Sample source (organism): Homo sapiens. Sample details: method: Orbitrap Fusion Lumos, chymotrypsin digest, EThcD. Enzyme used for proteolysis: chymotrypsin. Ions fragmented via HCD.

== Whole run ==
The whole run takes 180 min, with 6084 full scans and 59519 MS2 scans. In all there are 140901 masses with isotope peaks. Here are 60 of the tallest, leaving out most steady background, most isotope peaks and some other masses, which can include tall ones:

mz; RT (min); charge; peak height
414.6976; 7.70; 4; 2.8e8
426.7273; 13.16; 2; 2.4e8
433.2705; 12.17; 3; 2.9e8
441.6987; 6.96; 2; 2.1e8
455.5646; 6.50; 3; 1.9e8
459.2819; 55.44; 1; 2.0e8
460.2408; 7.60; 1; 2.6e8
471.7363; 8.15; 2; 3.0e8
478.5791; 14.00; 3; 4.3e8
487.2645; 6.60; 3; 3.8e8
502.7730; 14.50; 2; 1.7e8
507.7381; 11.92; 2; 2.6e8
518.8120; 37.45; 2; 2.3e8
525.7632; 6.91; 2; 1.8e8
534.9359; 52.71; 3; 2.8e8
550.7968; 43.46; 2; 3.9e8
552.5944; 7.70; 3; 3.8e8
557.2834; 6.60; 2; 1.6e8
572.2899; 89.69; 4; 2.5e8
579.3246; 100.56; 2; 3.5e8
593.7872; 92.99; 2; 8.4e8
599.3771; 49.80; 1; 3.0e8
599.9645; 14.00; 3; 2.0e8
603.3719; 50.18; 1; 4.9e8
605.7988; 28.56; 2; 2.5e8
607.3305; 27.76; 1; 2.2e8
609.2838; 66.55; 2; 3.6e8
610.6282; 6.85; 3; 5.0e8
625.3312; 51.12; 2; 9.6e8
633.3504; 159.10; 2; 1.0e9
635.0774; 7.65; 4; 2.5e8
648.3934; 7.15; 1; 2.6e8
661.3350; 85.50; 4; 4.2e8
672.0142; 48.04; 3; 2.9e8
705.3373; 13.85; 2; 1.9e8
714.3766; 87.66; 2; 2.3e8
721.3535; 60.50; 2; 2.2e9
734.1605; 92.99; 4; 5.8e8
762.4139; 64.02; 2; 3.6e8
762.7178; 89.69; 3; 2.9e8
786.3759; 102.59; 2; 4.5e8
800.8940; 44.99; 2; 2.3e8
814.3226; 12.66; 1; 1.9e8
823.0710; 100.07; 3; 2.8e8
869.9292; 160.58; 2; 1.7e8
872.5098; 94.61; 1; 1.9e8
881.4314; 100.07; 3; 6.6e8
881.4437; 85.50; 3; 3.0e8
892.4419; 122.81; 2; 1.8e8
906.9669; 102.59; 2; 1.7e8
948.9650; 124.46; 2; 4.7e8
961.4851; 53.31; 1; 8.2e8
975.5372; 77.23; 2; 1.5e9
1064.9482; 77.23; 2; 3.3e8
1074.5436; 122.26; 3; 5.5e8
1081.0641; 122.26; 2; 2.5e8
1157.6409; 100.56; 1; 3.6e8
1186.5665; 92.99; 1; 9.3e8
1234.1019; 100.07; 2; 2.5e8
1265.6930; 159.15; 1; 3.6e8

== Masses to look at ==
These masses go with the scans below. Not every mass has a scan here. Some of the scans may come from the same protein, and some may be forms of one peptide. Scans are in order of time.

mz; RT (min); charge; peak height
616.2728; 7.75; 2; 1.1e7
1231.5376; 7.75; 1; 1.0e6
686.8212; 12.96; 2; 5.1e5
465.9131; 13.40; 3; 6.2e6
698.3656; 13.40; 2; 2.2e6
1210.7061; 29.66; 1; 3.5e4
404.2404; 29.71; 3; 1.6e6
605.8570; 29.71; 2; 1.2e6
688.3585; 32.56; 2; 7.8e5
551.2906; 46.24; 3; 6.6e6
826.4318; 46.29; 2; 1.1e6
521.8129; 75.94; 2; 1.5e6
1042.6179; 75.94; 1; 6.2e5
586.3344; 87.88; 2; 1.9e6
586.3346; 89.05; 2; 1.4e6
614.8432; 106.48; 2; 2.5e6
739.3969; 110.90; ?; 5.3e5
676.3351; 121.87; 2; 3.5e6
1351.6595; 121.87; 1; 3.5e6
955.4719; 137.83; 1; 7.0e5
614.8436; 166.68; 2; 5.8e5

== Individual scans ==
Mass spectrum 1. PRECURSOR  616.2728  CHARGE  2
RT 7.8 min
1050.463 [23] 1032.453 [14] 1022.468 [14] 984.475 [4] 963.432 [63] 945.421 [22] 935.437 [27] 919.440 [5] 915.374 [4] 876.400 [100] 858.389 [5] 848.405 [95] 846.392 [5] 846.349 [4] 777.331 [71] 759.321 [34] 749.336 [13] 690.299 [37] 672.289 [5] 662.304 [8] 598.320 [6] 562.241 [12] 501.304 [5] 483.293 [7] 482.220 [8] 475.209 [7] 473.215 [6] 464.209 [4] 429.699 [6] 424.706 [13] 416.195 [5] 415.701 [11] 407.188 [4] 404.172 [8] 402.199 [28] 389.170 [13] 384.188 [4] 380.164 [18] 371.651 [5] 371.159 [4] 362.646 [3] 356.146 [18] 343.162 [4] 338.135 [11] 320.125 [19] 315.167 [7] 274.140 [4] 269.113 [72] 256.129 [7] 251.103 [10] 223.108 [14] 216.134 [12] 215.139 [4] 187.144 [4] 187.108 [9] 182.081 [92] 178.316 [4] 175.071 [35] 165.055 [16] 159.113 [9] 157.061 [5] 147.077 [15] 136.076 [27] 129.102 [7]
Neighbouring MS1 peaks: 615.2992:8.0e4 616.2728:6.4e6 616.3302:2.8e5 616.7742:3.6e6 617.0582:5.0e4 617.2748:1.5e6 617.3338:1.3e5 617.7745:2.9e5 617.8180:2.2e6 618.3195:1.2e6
Ions assigned:
182.081 → y_1 +Y
269.113 → y_2 +S
356.146 → y_3 +S
984.475 → y_9
404.172 → b_3 +SC[+57.0215]R
475.209 → b_4 +A
562.241 → b_5 +S
690.299 → b_6 +Q
777.331 → b_7 +S
389.170 → b_7^2
876.400 → b_8 +V
963.432 → b_9 +S
482.220 → b_9^2
1050.463 → b_10 +S
251.103 → y_2-18
338.135 → y_3-18
672.289 → b_6-18
759.321 → b_7-18
380.164 → b_7-18^2
858.389 → b_8-18
429.699 → b_8-18^2
945.421 → b_9-18
473.215 → b_9-18^2
1032.453 → b_10-18
662.304 → a_6
749.336 → a_7
848.405 → a_8
935.437 → a_9
1022.468 → a_10
147.077 → internal SS-28
157.061 → internal SS-18
159.113 → internal SV-28
175.071 → internal SS
187.108 → internal SV
256.129 → internal SVS-18
274.140 → internal SVS
315.167 → internal QSV
402.199 → internal SQSV
136.076 → imm Y
Suggested sequence: SC[+57.0215]RASQSVSSY
Est. probability: 0.99
Source protein: Immunoglobulin kappa variable 3-11 (IGKV3-11, P04433) (or a close relative)

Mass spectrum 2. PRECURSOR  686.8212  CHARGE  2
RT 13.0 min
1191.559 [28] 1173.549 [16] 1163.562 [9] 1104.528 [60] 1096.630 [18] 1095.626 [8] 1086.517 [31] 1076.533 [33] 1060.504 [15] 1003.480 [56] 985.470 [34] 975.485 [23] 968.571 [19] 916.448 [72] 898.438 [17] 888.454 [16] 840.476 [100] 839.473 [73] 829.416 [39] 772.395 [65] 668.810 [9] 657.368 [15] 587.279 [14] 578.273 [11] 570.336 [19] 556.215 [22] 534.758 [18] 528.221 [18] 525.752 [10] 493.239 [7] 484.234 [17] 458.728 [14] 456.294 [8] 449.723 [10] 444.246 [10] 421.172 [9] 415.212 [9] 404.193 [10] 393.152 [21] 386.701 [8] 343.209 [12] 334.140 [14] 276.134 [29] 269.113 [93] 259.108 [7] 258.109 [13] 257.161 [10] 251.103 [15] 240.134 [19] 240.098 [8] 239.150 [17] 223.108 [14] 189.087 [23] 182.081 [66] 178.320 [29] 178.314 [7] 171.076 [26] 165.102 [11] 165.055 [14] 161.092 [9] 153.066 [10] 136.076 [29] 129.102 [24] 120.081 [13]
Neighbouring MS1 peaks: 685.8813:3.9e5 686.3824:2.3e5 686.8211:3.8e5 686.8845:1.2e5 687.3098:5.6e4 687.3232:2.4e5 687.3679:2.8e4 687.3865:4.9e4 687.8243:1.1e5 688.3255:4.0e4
Ions assigned:
182.081 → y_1 +Y
269.113 → y_2 +S
343.209 → b_3 +VSR
456.294 → b_4 +I
570.336 → b_5 +N
657.368 → b_6 +S
772.395 → b_7 +D
386.701 → b_7^2
829.416 → b_8 +G
415.212 → b_8^2
916.448 → b_9 +S
458.728 → b_9^2
1003.480 → b_10 +S
1104.528 → b_11 +T
1191.559 → b_12 +S
251.103 → y_2-18
898.438 → b_9-18
449.723 → b_9-18^2
985.470 → b_10-18
493.239 → b_10-18^2
1086.517 → b_11-18
1173.549 → b_12-18
587.279 → b_12-18^2
888.454 → a_9
975.485 → a_10
1076.533 → a_11
1163.562 → a_12
161.092 → internal ST-28
171.076 → internal ST-18
189.087 → internal ST
136.076 → imm Y
Suggested sequence: VSRINSDGSSTSY
Est. probability: 0.99
Source protein: Immunoglobulin heavy variable 3-74 (IGHV3-74, A0A0B4J1X5)

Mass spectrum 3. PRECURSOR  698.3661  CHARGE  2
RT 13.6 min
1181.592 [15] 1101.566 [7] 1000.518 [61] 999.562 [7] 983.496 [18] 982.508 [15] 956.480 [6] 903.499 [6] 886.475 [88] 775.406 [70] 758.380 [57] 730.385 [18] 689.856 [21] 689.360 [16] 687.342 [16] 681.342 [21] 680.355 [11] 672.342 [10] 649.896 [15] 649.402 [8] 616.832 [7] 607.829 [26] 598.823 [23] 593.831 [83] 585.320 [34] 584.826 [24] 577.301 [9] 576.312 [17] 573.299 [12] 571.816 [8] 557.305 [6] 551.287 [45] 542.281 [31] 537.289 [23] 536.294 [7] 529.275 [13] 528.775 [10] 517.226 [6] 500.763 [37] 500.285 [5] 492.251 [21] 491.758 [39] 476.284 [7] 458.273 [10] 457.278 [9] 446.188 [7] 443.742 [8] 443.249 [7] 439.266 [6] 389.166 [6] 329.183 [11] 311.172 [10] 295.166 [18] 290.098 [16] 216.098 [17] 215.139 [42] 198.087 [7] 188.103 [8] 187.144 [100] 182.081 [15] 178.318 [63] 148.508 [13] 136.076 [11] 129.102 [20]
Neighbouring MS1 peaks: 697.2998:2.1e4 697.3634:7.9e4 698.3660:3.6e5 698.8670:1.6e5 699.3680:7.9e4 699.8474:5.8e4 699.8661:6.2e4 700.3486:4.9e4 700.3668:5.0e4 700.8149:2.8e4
Ions assigned:
182.081 → y_1 +Y
295.166 → y_2 +L
1181.592 → y_10
215.139 → b_2 +TI
458.273 → b_4 +SR
573.299 → b_5 +D
687.342 → b_6 +N
758.380 → b_7 +A
886.475 → b_8 +K
443.742 → b_8^2
1000.518 → b_9 +N
500.763 → b_9^2
1101.566 → b_10 +T
551.287 → b_10^2
607.829 → b_11^2 +L
492.251 → y_4-18
982.508 → b_9-18
983.496 → b_9-17
491.758 → b_9-18^2
542.281 → b_10-18^2
598.823 → b_11-18^2
187.144 → a_2
730.385 → a_7
689.360 → p-18^2
689.856 → p-17^2
188.103 → internal NT-28
198.087 → internal NT-18
216.098 → internal NT
311.172 → internal NTL-18
329.183 → internal NTL
457.278 → internal KNTL
136.076 → imm Y
Suggested sequence: TISRDNAKNTLY
Est. probability: 0.99
Source protein: Immunoglobulin heavy variable 3-74 (IGHV3-74, A0A0B4J1X5)

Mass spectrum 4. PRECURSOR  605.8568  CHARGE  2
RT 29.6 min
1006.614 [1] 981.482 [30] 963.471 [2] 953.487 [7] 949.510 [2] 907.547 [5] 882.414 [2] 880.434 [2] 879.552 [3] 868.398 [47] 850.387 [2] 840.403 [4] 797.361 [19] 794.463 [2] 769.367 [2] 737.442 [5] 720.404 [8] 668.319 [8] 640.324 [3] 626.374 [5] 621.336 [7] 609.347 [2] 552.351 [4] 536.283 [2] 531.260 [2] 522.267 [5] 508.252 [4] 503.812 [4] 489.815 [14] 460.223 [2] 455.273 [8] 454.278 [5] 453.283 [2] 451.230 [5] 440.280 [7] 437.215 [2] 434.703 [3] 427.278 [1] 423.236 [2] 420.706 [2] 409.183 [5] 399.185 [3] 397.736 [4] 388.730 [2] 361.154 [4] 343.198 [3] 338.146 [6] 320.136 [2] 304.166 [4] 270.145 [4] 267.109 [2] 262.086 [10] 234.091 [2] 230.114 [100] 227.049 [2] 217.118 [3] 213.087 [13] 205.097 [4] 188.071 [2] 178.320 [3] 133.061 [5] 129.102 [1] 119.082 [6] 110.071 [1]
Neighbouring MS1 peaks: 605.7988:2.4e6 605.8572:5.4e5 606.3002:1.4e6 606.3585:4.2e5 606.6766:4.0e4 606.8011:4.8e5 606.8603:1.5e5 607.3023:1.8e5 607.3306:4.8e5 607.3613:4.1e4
Ions assigned:
205.097 → y_1 +W
304.166 → y_2 +V
455.273 → b_4
609.347 → b_6 +PG
737.442 → b_7 +K
794.463 → b_8 +G
397.736 → b_8^2
907.547 → b_9 +L
454.278 → b_9^2
1006.614 → b_10 +V
503.812 → b_10^2
388.730 → b_8-18^2
427.278 → a_4
879.552 → a_9
Suggested sequence: VRQAPGKGLVW
Est. probability: 0.90
Source protein: Immunoglobulin heavy variable 3-74 (IGHV3-74, A0A0B4J1X5)

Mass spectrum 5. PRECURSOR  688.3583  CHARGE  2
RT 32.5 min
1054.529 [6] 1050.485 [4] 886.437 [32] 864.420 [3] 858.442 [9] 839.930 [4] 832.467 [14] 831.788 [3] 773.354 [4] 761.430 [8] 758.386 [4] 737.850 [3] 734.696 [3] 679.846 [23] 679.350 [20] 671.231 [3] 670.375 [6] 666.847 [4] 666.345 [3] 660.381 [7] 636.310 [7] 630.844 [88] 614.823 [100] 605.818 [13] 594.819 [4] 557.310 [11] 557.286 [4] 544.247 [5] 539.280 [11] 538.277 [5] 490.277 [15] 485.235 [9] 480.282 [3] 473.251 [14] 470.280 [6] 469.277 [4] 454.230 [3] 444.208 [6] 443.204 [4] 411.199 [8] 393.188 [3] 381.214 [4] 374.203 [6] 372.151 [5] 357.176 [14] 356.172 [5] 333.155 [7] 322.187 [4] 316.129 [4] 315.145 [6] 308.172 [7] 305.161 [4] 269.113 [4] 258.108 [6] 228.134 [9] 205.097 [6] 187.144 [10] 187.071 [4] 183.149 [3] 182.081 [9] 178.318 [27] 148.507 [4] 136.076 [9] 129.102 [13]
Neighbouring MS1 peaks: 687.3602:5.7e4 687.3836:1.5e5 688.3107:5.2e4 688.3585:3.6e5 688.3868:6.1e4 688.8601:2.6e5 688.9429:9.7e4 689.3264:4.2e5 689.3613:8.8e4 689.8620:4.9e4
Ions assigned:
322.187 → y_2 +RF
490.277 → y_4 +PA
660.381 → y_6 +GI
761.430 → y_7 +T
832.467 → y_8 +A
630.844 → y_12^2
187.071 → b_2 +DA
544.247 → b_5 +SNR
773.354 → b_8 +ATG
886.437 → b_9 +I
1054.529 → b_11 +PA
605.818 → b_12^2 +R
305.161 → y_2-17
473.251 → y_4-17
858.442 → a_9
679.350 → p-18^2
679.846 → p-17^2
Suggested sequence: DASNRATGIPARF
Est. probability: 0.99
Source protein: Immunoglobulin kappa variable 3-11 (IGKV3-11, P04433) (or a close relative)

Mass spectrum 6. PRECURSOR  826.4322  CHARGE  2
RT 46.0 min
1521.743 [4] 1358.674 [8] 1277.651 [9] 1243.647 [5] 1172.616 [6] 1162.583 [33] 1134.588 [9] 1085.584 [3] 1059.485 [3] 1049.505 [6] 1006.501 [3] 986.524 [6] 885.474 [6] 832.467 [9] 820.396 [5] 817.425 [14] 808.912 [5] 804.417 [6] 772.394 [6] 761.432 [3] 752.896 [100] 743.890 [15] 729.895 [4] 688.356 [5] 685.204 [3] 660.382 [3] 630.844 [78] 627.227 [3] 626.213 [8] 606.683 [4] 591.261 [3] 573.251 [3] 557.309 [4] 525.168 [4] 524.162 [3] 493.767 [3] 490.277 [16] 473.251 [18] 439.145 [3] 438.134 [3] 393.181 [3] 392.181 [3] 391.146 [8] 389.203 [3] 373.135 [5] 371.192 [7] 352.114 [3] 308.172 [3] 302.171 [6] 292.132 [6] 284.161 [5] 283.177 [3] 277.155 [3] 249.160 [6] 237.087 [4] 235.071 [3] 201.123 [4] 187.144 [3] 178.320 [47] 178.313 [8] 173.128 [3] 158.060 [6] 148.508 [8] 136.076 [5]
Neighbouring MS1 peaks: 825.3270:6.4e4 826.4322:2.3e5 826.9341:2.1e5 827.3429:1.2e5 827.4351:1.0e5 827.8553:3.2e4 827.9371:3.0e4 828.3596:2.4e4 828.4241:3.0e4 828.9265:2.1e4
Against scan 5, this peptide measures about 276.15 Da heavier. Shared peaks include that scan's y_4, y_6, y_7, y_8 and y_12^2. Shifted by that mass, divided by the ion's charge: that scan's b_5 to 820.396 (b_7 here), b_8 to 1049.505 (b_10 here), b_9 to 1162.583 (b_11 here), b_12^2 to 743.890 (b_14^2 here).
Ions assigned:
490.277 → y_4
660.382 → y_6 +GI
761.432 → y_7 +T
832.467 → y_8 +A
630.844 → y_12^2
688.356 → y_13^2 +D
277.155 → b_2 +IY
392.181 → b_3 +D
820.396 → b_7
1049.505 → b_10 +ATG
1162.583 → b_11 +I
743.890 → b_14^2 +PAR
473.251 → y_4-17
1085.584 → y_10-17
1172.616 → y_11-17
1243.647 → y_12-17
1358.674 → y_13-17
1521.743 → y_14-17
249.160 → a_2
1134.588 → a_11
817.425 → p-18^2
136.076 → imm Y
Suggested sequence: IYDASNRATGIPARF
Est. probability: 0.99
Source protein: Immunoglobulin kappa variable 3-11 (IGKV3-11, P04433) (or a close relative)

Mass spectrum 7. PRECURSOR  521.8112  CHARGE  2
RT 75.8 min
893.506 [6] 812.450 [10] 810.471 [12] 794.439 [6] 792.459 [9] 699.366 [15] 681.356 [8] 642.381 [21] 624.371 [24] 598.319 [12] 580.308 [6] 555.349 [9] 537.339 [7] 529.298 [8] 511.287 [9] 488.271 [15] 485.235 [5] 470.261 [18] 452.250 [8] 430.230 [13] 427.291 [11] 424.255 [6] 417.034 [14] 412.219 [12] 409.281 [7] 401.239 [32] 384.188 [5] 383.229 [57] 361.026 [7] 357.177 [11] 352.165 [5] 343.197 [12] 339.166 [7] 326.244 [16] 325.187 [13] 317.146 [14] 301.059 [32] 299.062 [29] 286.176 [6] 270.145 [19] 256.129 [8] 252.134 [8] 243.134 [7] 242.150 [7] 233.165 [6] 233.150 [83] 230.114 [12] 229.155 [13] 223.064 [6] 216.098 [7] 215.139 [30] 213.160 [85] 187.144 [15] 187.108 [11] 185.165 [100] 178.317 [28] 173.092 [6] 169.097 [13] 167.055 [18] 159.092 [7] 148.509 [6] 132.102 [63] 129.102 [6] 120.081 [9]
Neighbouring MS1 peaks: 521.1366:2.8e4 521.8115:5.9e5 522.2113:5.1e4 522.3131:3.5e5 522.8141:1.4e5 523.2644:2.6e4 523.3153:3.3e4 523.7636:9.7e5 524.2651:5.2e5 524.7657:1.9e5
Ions assigned:
132.102 → y_1 +L
233.150 → y_2 +T
401.239 → y_4 +PA
488.271 → y_5 +S
213.160 → b_2 +IV
326.244 → b_3 +L
427.291 → b_4 +T
555.349 → b_5 +Q
642.381 → b_6 +S
810.471 → b_8 +PA
215.139 → y_2-18
286.176 → y_3-18
383.229 → y_4-18
470.261 → y_5-18
598.319 → y_6-18
699.366 → y_7-18
812.450 → y_8-18
409.281 → b_4-18
537.339 → b_5-18
624.371 → b_6-18
792.459 → b_8-18
893.506 → b_9-18
185.165 → a_2
169.097 → internal PA
173.092 → internal AT
216.098 → internal QS
230.114 → internal TQ
252.134 → internal PAT-18
256.129 → internal SPA
270.145 → internal PAT
317.146 → internal TQS
325.187 → internal LTQ-18
343.197 → internal LTQ
357.177 → internal SPAT
384.188 → internal QSPA
430.230 → internal LTQS
Suggested sequence: IVLTQSPATL
Est. probability: 0.99
Source protein: Immunoglobulin kappa variable 3-11 (IGKV3-11, P04433) (or a close relative)

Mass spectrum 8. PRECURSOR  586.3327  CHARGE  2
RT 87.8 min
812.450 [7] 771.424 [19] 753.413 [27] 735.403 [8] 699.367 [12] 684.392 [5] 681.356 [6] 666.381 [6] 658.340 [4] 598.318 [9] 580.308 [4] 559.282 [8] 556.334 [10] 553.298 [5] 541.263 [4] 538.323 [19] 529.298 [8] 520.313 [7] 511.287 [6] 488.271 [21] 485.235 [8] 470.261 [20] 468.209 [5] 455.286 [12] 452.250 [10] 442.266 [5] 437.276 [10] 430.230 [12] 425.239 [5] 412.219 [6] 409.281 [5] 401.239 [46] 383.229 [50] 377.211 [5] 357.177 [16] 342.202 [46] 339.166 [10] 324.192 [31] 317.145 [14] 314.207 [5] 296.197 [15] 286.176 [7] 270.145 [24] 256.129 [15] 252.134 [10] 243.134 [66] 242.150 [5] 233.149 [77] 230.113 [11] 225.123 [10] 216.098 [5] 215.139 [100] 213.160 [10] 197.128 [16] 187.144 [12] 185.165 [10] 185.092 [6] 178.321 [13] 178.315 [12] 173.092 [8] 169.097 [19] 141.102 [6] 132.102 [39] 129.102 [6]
Against scan 7, the neutral mass is about 129.04 Da heavier. Recurring here: that scan's y_1, y_2, y_4 and y_5. Shifted by that mass: that scan's b_2 to 342.202 (b_3 here), b_3 to 455.286 (b_4 here), b_4 to 556.334 (b_5 here), b_5 to 684.392 (b_6 here), b_6 to 771.424 (b_7 here).
Ions assigned:
132.102 → y_1 +L
233.149 → y_2 +T
401.239 → y_4 +PA
488.271 → y_5 +S
243.134 → b_2 +EI
342.202 → b_3 +V
455.286 → b_4 +L
556.334 → b_5 +T
684.392 → b_6 +Q
771.424 → b_7 +S
286.176 → y_3-18
383.229 → y_4-18
470.261 → y_5-18
598.318 → y_6-18
699.367 → y_7-18
812.450 → y_8-18
225.123 → b_2-18
324.192 → b_3-18
437.276 → b_4-18
538.323 → b_5-18
666.381 → b_6-18
753.413 → b_7-18
215.139 → a_2
314.207 → a_3
141.102 → internal PA-28
169.097 → internal PA
173.092 → internal AT
185.092 → internal SP
185.165 → internal IV-28
213.160 → internal IV
216.098 → internal QS
230.113 → internal TQ
252.134 → internal PAT-18
256.129 → internal SPA
270.145 → internal PAT
317.145 → internal TQS
357.177 → internal SPAT
430.230 → internal LTQS
442.266 → internal VLTQ
Suggested sequence: EIVLTQSPATL
Est. probability: 0.99
Source protein: Immunoglobulin kappa variable 3-11 (IGKV3-11, P04433) (or a close relative)

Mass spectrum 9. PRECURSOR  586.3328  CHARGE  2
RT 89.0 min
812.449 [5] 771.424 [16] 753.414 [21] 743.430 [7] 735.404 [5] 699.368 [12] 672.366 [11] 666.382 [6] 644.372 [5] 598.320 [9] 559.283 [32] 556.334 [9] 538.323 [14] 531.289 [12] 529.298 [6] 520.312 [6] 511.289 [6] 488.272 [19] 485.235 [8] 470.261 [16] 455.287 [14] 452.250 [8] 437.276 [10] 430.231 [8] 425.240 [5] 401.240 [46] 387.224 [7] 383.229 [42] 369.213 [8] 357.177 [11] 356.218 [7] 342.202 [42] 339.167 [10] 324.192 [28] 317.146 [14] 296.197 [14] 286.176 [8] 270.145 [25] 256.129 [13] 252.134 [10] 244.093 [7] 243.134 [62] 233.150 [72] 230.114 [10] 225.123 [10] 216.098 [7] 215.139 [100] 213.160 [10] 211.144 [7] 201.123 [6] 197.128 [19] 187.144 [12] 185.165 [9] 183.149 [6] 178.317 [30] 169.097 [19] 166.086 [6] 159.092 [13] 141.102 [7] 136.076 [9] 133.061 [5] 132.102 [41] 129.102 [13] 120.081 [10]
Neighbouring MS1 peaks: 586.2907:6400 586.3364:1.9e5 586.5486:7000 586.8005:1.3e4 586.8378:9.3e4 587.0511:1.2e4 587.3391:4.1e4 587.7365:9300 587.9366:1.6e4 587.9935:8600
The same precursor as scan 8. Recurring here: scan 8's b_3, b_4, b_5, b_7, y_1, y_2, y_4 and y_5.
Ions assigned:
132.102 → y_1 +L
233.150 → y_2 +T
401.240 → y_4 +PA
488.272 → y_5 +S
243.134 → b_2 +EI
342.202 → b_3 +V
455.287 → b_4 +L
556.334 → b_5 +T
771.424 → b_7 +QS
286.176 → y_3-18
383.229 → y_4-18
470.261 → y_5-18
598.320 → y_6-18
699.368 → y_7-18
812.449 → y_8-18
225.123 → b_2-18
324.192 → b_3-18
437.276 → b_4-18
538.323 → b_5-18
666.382 → b_6-18
753.414 → b_7-18
215.139 → a_2
743.430 → a_7
141.102 → internal PA-28
169.097 → internal PA
185.165 → internal IV-28
213.160 → internal IV
216.098 → internal QS
230.114 → internal TQ
252.134 → internal PAT-18
256.129 → internal SPA
270.145 → internal PAT
317.146 → internal TQS
357.177 → internal SPAT
430.231 → internal LTQS
Suggested sequence: EIVLTQSPATL
Est. probability: 0.99
Source protein: Immunoglobulin kappa variable 3-11 (IGKV3-11, P04433) (or a close relative)

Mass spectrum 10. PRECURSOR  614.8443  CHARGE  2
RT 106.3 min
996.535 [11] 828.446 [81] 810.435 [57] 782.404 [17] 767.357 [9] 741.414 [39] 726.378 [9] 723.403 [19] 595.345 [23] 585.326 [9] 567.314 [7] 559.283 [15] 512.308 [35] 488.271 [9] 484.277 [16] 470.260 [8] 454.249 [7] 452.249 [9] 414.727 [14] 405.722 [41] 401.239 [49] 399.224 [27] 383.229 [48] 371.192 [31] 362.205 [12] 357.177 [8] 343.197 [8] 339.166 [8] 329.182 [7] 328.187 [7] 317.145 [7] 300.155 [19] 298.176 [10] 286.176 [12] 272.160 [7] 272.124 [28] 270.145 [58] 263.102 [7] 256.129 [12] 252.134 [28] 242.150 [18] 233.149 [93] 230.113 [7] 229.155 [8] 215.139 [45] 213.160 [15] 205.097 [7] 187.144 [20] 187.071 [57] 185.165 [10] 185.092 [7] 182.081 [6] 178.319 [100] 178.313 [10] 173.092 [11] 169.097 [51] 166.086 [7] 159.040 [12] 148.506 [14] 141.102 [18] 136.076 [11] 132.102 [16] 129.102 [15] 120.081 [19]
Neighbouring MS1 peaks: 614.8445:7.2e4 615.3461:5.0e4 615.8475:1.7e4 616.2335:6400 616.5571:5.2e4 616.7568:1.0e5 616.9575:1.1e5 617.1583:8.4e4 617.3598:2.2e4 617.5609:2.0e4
Compared with scan 9, this peptide measures about 57.02 Da heavier. Recurring here: scan 9's y_1, y_2, y_4 and y_5. Moved by the same mass: that scan's b_2 to 300.155 (b_3 here), b_3 to 399.224 (b_4 here), b_4 to 512.308 (b_5 here), b_7 to 828.446 (b_8 here).
Ions assigned:
132.102 → y_1 +L
233.149 → y_2 +T
401.239 → y_4 +PA
488.271 → y_5 +S
187.071 → b_2 +GE
300.155 → b_3 +I
399.224 → b_4 +V
512.308 → b_5 +L
741.414 → b_7 +TQ
828.446 → b_8 +S
996.535 → b_10 +PA
215.139 → y_2-18
286.176 → y_3-18
383.229 → y_4-18
470.260 → y_5-18
595.345 → b_6-18
723.403 → b_7-18
810.435 → b_8-18
272.160 → a_3
141.102 → internal PA-28
169.097 → internal PA
173.092 → internal AT
185.092 → internal SP
185.165 → internal IV-28
213.160 → internal IV
230.113 → internal TQ
252.134 → internal PAT-18
256.129 → internal SPA
270.145 → internal PAT
317.145 → internal TQS
343.197 → internal LTQ
357.177 → internal SPAT
Suggested sequence: GEIVLTQSPATL
Est. probability: 0.99
Source protein: Immunoglobulin kappa variable 3-11 (IGKV3-11, P04433) (or a close relative)

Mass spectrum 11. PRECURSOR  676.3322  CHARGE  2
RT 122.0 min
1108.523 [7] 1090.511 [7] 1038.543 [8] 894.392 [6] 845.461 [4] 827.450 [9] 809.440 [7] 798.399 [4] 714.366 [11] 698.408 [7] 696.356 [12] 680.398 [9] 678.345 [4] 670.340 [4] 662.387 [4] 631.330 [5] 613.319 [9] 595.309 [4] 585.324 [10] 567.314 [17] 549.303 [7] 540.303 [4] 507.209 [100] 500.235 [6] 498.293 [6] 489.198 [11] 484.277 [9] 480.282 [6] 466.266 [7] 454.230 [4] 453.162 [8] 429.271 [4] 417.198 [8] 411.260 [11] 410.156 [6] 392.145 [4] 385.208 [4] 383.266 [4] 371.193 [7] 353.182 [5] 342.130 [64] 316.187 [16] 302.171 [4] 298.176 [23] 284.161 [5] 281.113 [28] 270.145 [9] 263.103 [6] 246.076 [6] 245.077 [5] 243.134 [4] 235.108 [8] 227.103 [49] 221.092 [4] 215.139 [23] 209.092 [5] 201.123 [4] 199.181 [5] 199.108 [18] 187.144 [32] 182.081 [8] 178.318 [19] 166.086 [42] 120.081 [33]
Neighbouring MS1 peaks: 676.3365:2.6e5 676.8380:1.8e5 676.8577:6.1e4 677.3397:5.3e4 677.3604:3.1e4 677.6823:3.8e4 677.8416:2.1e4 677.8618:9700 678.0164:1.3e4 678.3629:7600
Ions assigned:
166.086 → y_1 +F
281.113 → y_2 +D
410.156 → y_3 +E
507.209 → y_4 +P
215.139 → b_2 +TL
316.187 → b_3 +T
429.271 → b_4 +I
845.461 → b_8
263.103 → y_2-18
392.145 → y_3-18
489.198 → y_4-18
298.176 → b_3-18
411.260 → b_4-18
498.293 → b_5-18
585.324 → b_6-18
698.408 → b_7-18
827.450 → b_8-18
187.144 → a_2
199.108 → internal EP-28
201.123 → internal IS
209.092 → internal EP-18
227.103 → internal EP
243.134 → internal LE
245.077 → internal ED
284.161 → internal TIS-18
302.171 → internal TIS
342.130 → internal PED
417.198 → internal SSLE
120.081 → imm F
Suggested sequence: TLTISSLEPEDF
Est. probability: 0.90
Source protein: Immunoglobulin kappa variable 3-11 (IGKV3-11, P04433) (or a close relative)

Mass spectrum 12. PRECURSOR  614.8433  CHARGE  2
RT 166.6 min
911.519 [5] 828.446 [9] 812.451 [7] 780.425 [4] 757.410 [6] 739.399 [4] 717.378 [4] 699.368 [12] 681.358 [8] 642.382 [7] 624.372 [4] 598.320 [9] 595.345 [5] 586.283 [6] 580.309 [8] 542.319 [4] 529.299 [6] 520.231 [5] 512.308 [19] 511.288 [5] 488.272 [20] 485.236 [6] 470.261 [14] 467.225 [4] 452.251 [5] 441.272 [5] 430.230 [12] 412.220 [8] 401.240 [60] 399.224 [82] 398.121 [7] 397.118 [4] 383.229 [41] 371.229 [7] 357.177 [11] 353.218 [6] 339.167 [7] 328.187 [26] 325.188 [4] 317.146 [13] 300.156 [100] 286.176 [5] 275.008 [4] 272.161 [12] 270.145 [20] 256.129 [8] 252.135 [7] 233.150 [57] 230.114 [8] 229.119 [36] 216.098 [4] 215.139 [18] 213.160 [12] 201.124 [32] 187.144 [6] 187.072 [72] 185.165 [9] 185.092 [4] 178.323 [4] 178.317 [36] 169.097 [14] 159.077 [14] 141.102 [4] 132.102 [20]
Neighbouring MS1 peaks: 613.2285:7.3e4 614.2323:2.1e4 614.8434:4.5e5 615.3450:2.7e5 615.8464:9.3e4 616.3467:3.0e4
Same precursor as scan 10, but 60 min later. The peaks in common include that scan's b_3, b_4, b_5, b_8, y_1, y_2, y_4 and y_5.
Ions assigned:
132.102 → y_1 +L
233.150 → y_2 +T
401.240 → y_4 +PA
488.272 → y_5 +S
717.378 → y_7 +TQ
187.072 → b_2 +GE
300.156 → b_3 +I
399.224 → b_4 +V
512.308 → b_5 +L
828.446 → b_8 +TQS
215.139 → y_2-18
286.176 → y_3-18
383.229 → y_4-18
470.261 → y_5-18
598.320 → y_6-18
699.368 → y_7-18
812.451 → y_8-18
911.519 → y_9-18
595.345 → b_6-18
159.077 → a_2
272.161 → a_3
371.229 → a_4
141.102 → internal PA-28
169.097 → internal PA
185.092 → internal SP
185.165 → internal IV-28
213.160 → internal IV
216.098 → internal QS
230.114 → internal TQ
252.135 → internal PAT-18
256.129 → internal SPA
270.145 → internal PAT
317.146 → internal TQS
357.177 → internal SPAT
430.230 → internal LTQS
Suggested sequence: GEIVLTQSPATL
Est. probability: 0.99
Source protein: Immunoglobulin kappa variable 3-11 (IGKV3-11, P04433) (or a close relative)

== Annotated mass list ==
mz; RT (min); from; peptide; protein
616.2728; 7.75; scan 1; SC[+57.0215]RASQSVSSY; IGKV3-11 (or a close relative)
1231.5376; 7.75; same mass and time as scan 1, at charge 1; SC[+57.0215]RASQSVSSY; IGKV3-11 (or a close relative)
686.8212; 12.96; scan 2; VSRINSDGSSTSY; IGHV3-74
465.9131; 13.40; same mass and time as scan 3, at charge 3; TISRDNAKNTLY; IGHV3-74
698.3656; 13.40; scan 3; TISRDNAKNTLY; IGHV3-74
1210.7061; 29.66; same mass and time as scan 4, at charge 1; VRQAPGKGLVW; IGHV3-74
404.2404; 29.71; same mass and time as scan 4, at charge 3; VRQAPGKGLVW; IGHV3-74
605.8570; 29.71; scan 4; VRQAPGKGLVW; IGHV3-74
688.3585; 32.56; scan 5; DASNRATGIPARF; IGKV3-11 (or a close relative)
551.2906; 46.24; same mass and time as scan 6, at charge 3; IYDASNRATGIPARF; IGKV3-11 (or a close relative)
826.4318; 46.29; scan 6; IYDASNRATGIPARF; IGKV3-11 (or a close relative)
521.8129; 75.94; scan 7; IVLTQSPATL; IGKV3-11 (or a close relative)
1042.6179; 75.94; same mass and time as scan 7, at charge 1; IVLTQSPATL; IGKV3-11 (or a close relative)
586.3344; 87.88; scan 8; EIVLTQSPATL; IGKV3-11 (or a close relative)
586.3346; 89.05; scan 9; EIVLTQSPATL; IGKV3-11 (or a close relative)
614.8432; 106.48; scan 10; GEIVLTQSPATL; IGKV3-11 (or a close relative)
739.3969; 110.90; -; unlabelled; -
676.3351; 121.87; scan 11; TLTISSLEPEDF; IGKV3-11 (or a close relative)
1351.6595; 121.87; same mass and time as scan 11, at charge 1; TLTISSLEPEDF; IGKV3-11 (or a close relative)
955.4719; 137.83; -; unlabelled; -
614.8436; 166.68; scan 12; GEIVLTQSPATL; IGKV3-11 (or a close relative)

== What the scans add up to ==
- Scans 1, 5, 6, 7, 8, 9, 10, 11 and 12: 7 peptides of Immunoglobulin kappa variable 3-11 (IGKV3-11, P04433). These scans cover residues 20-31, 42-52, 68-82 and 92-103 of its 115 residues. Each could also come from a close relative.
- Scans 2, 3 and 4: 3 peptides of Immunoglobulin heavy variable 3-74 (IGHV3-74, A0A0B4J1X5). These scans cover residues 56-79 and 88-99 of its 117 residues.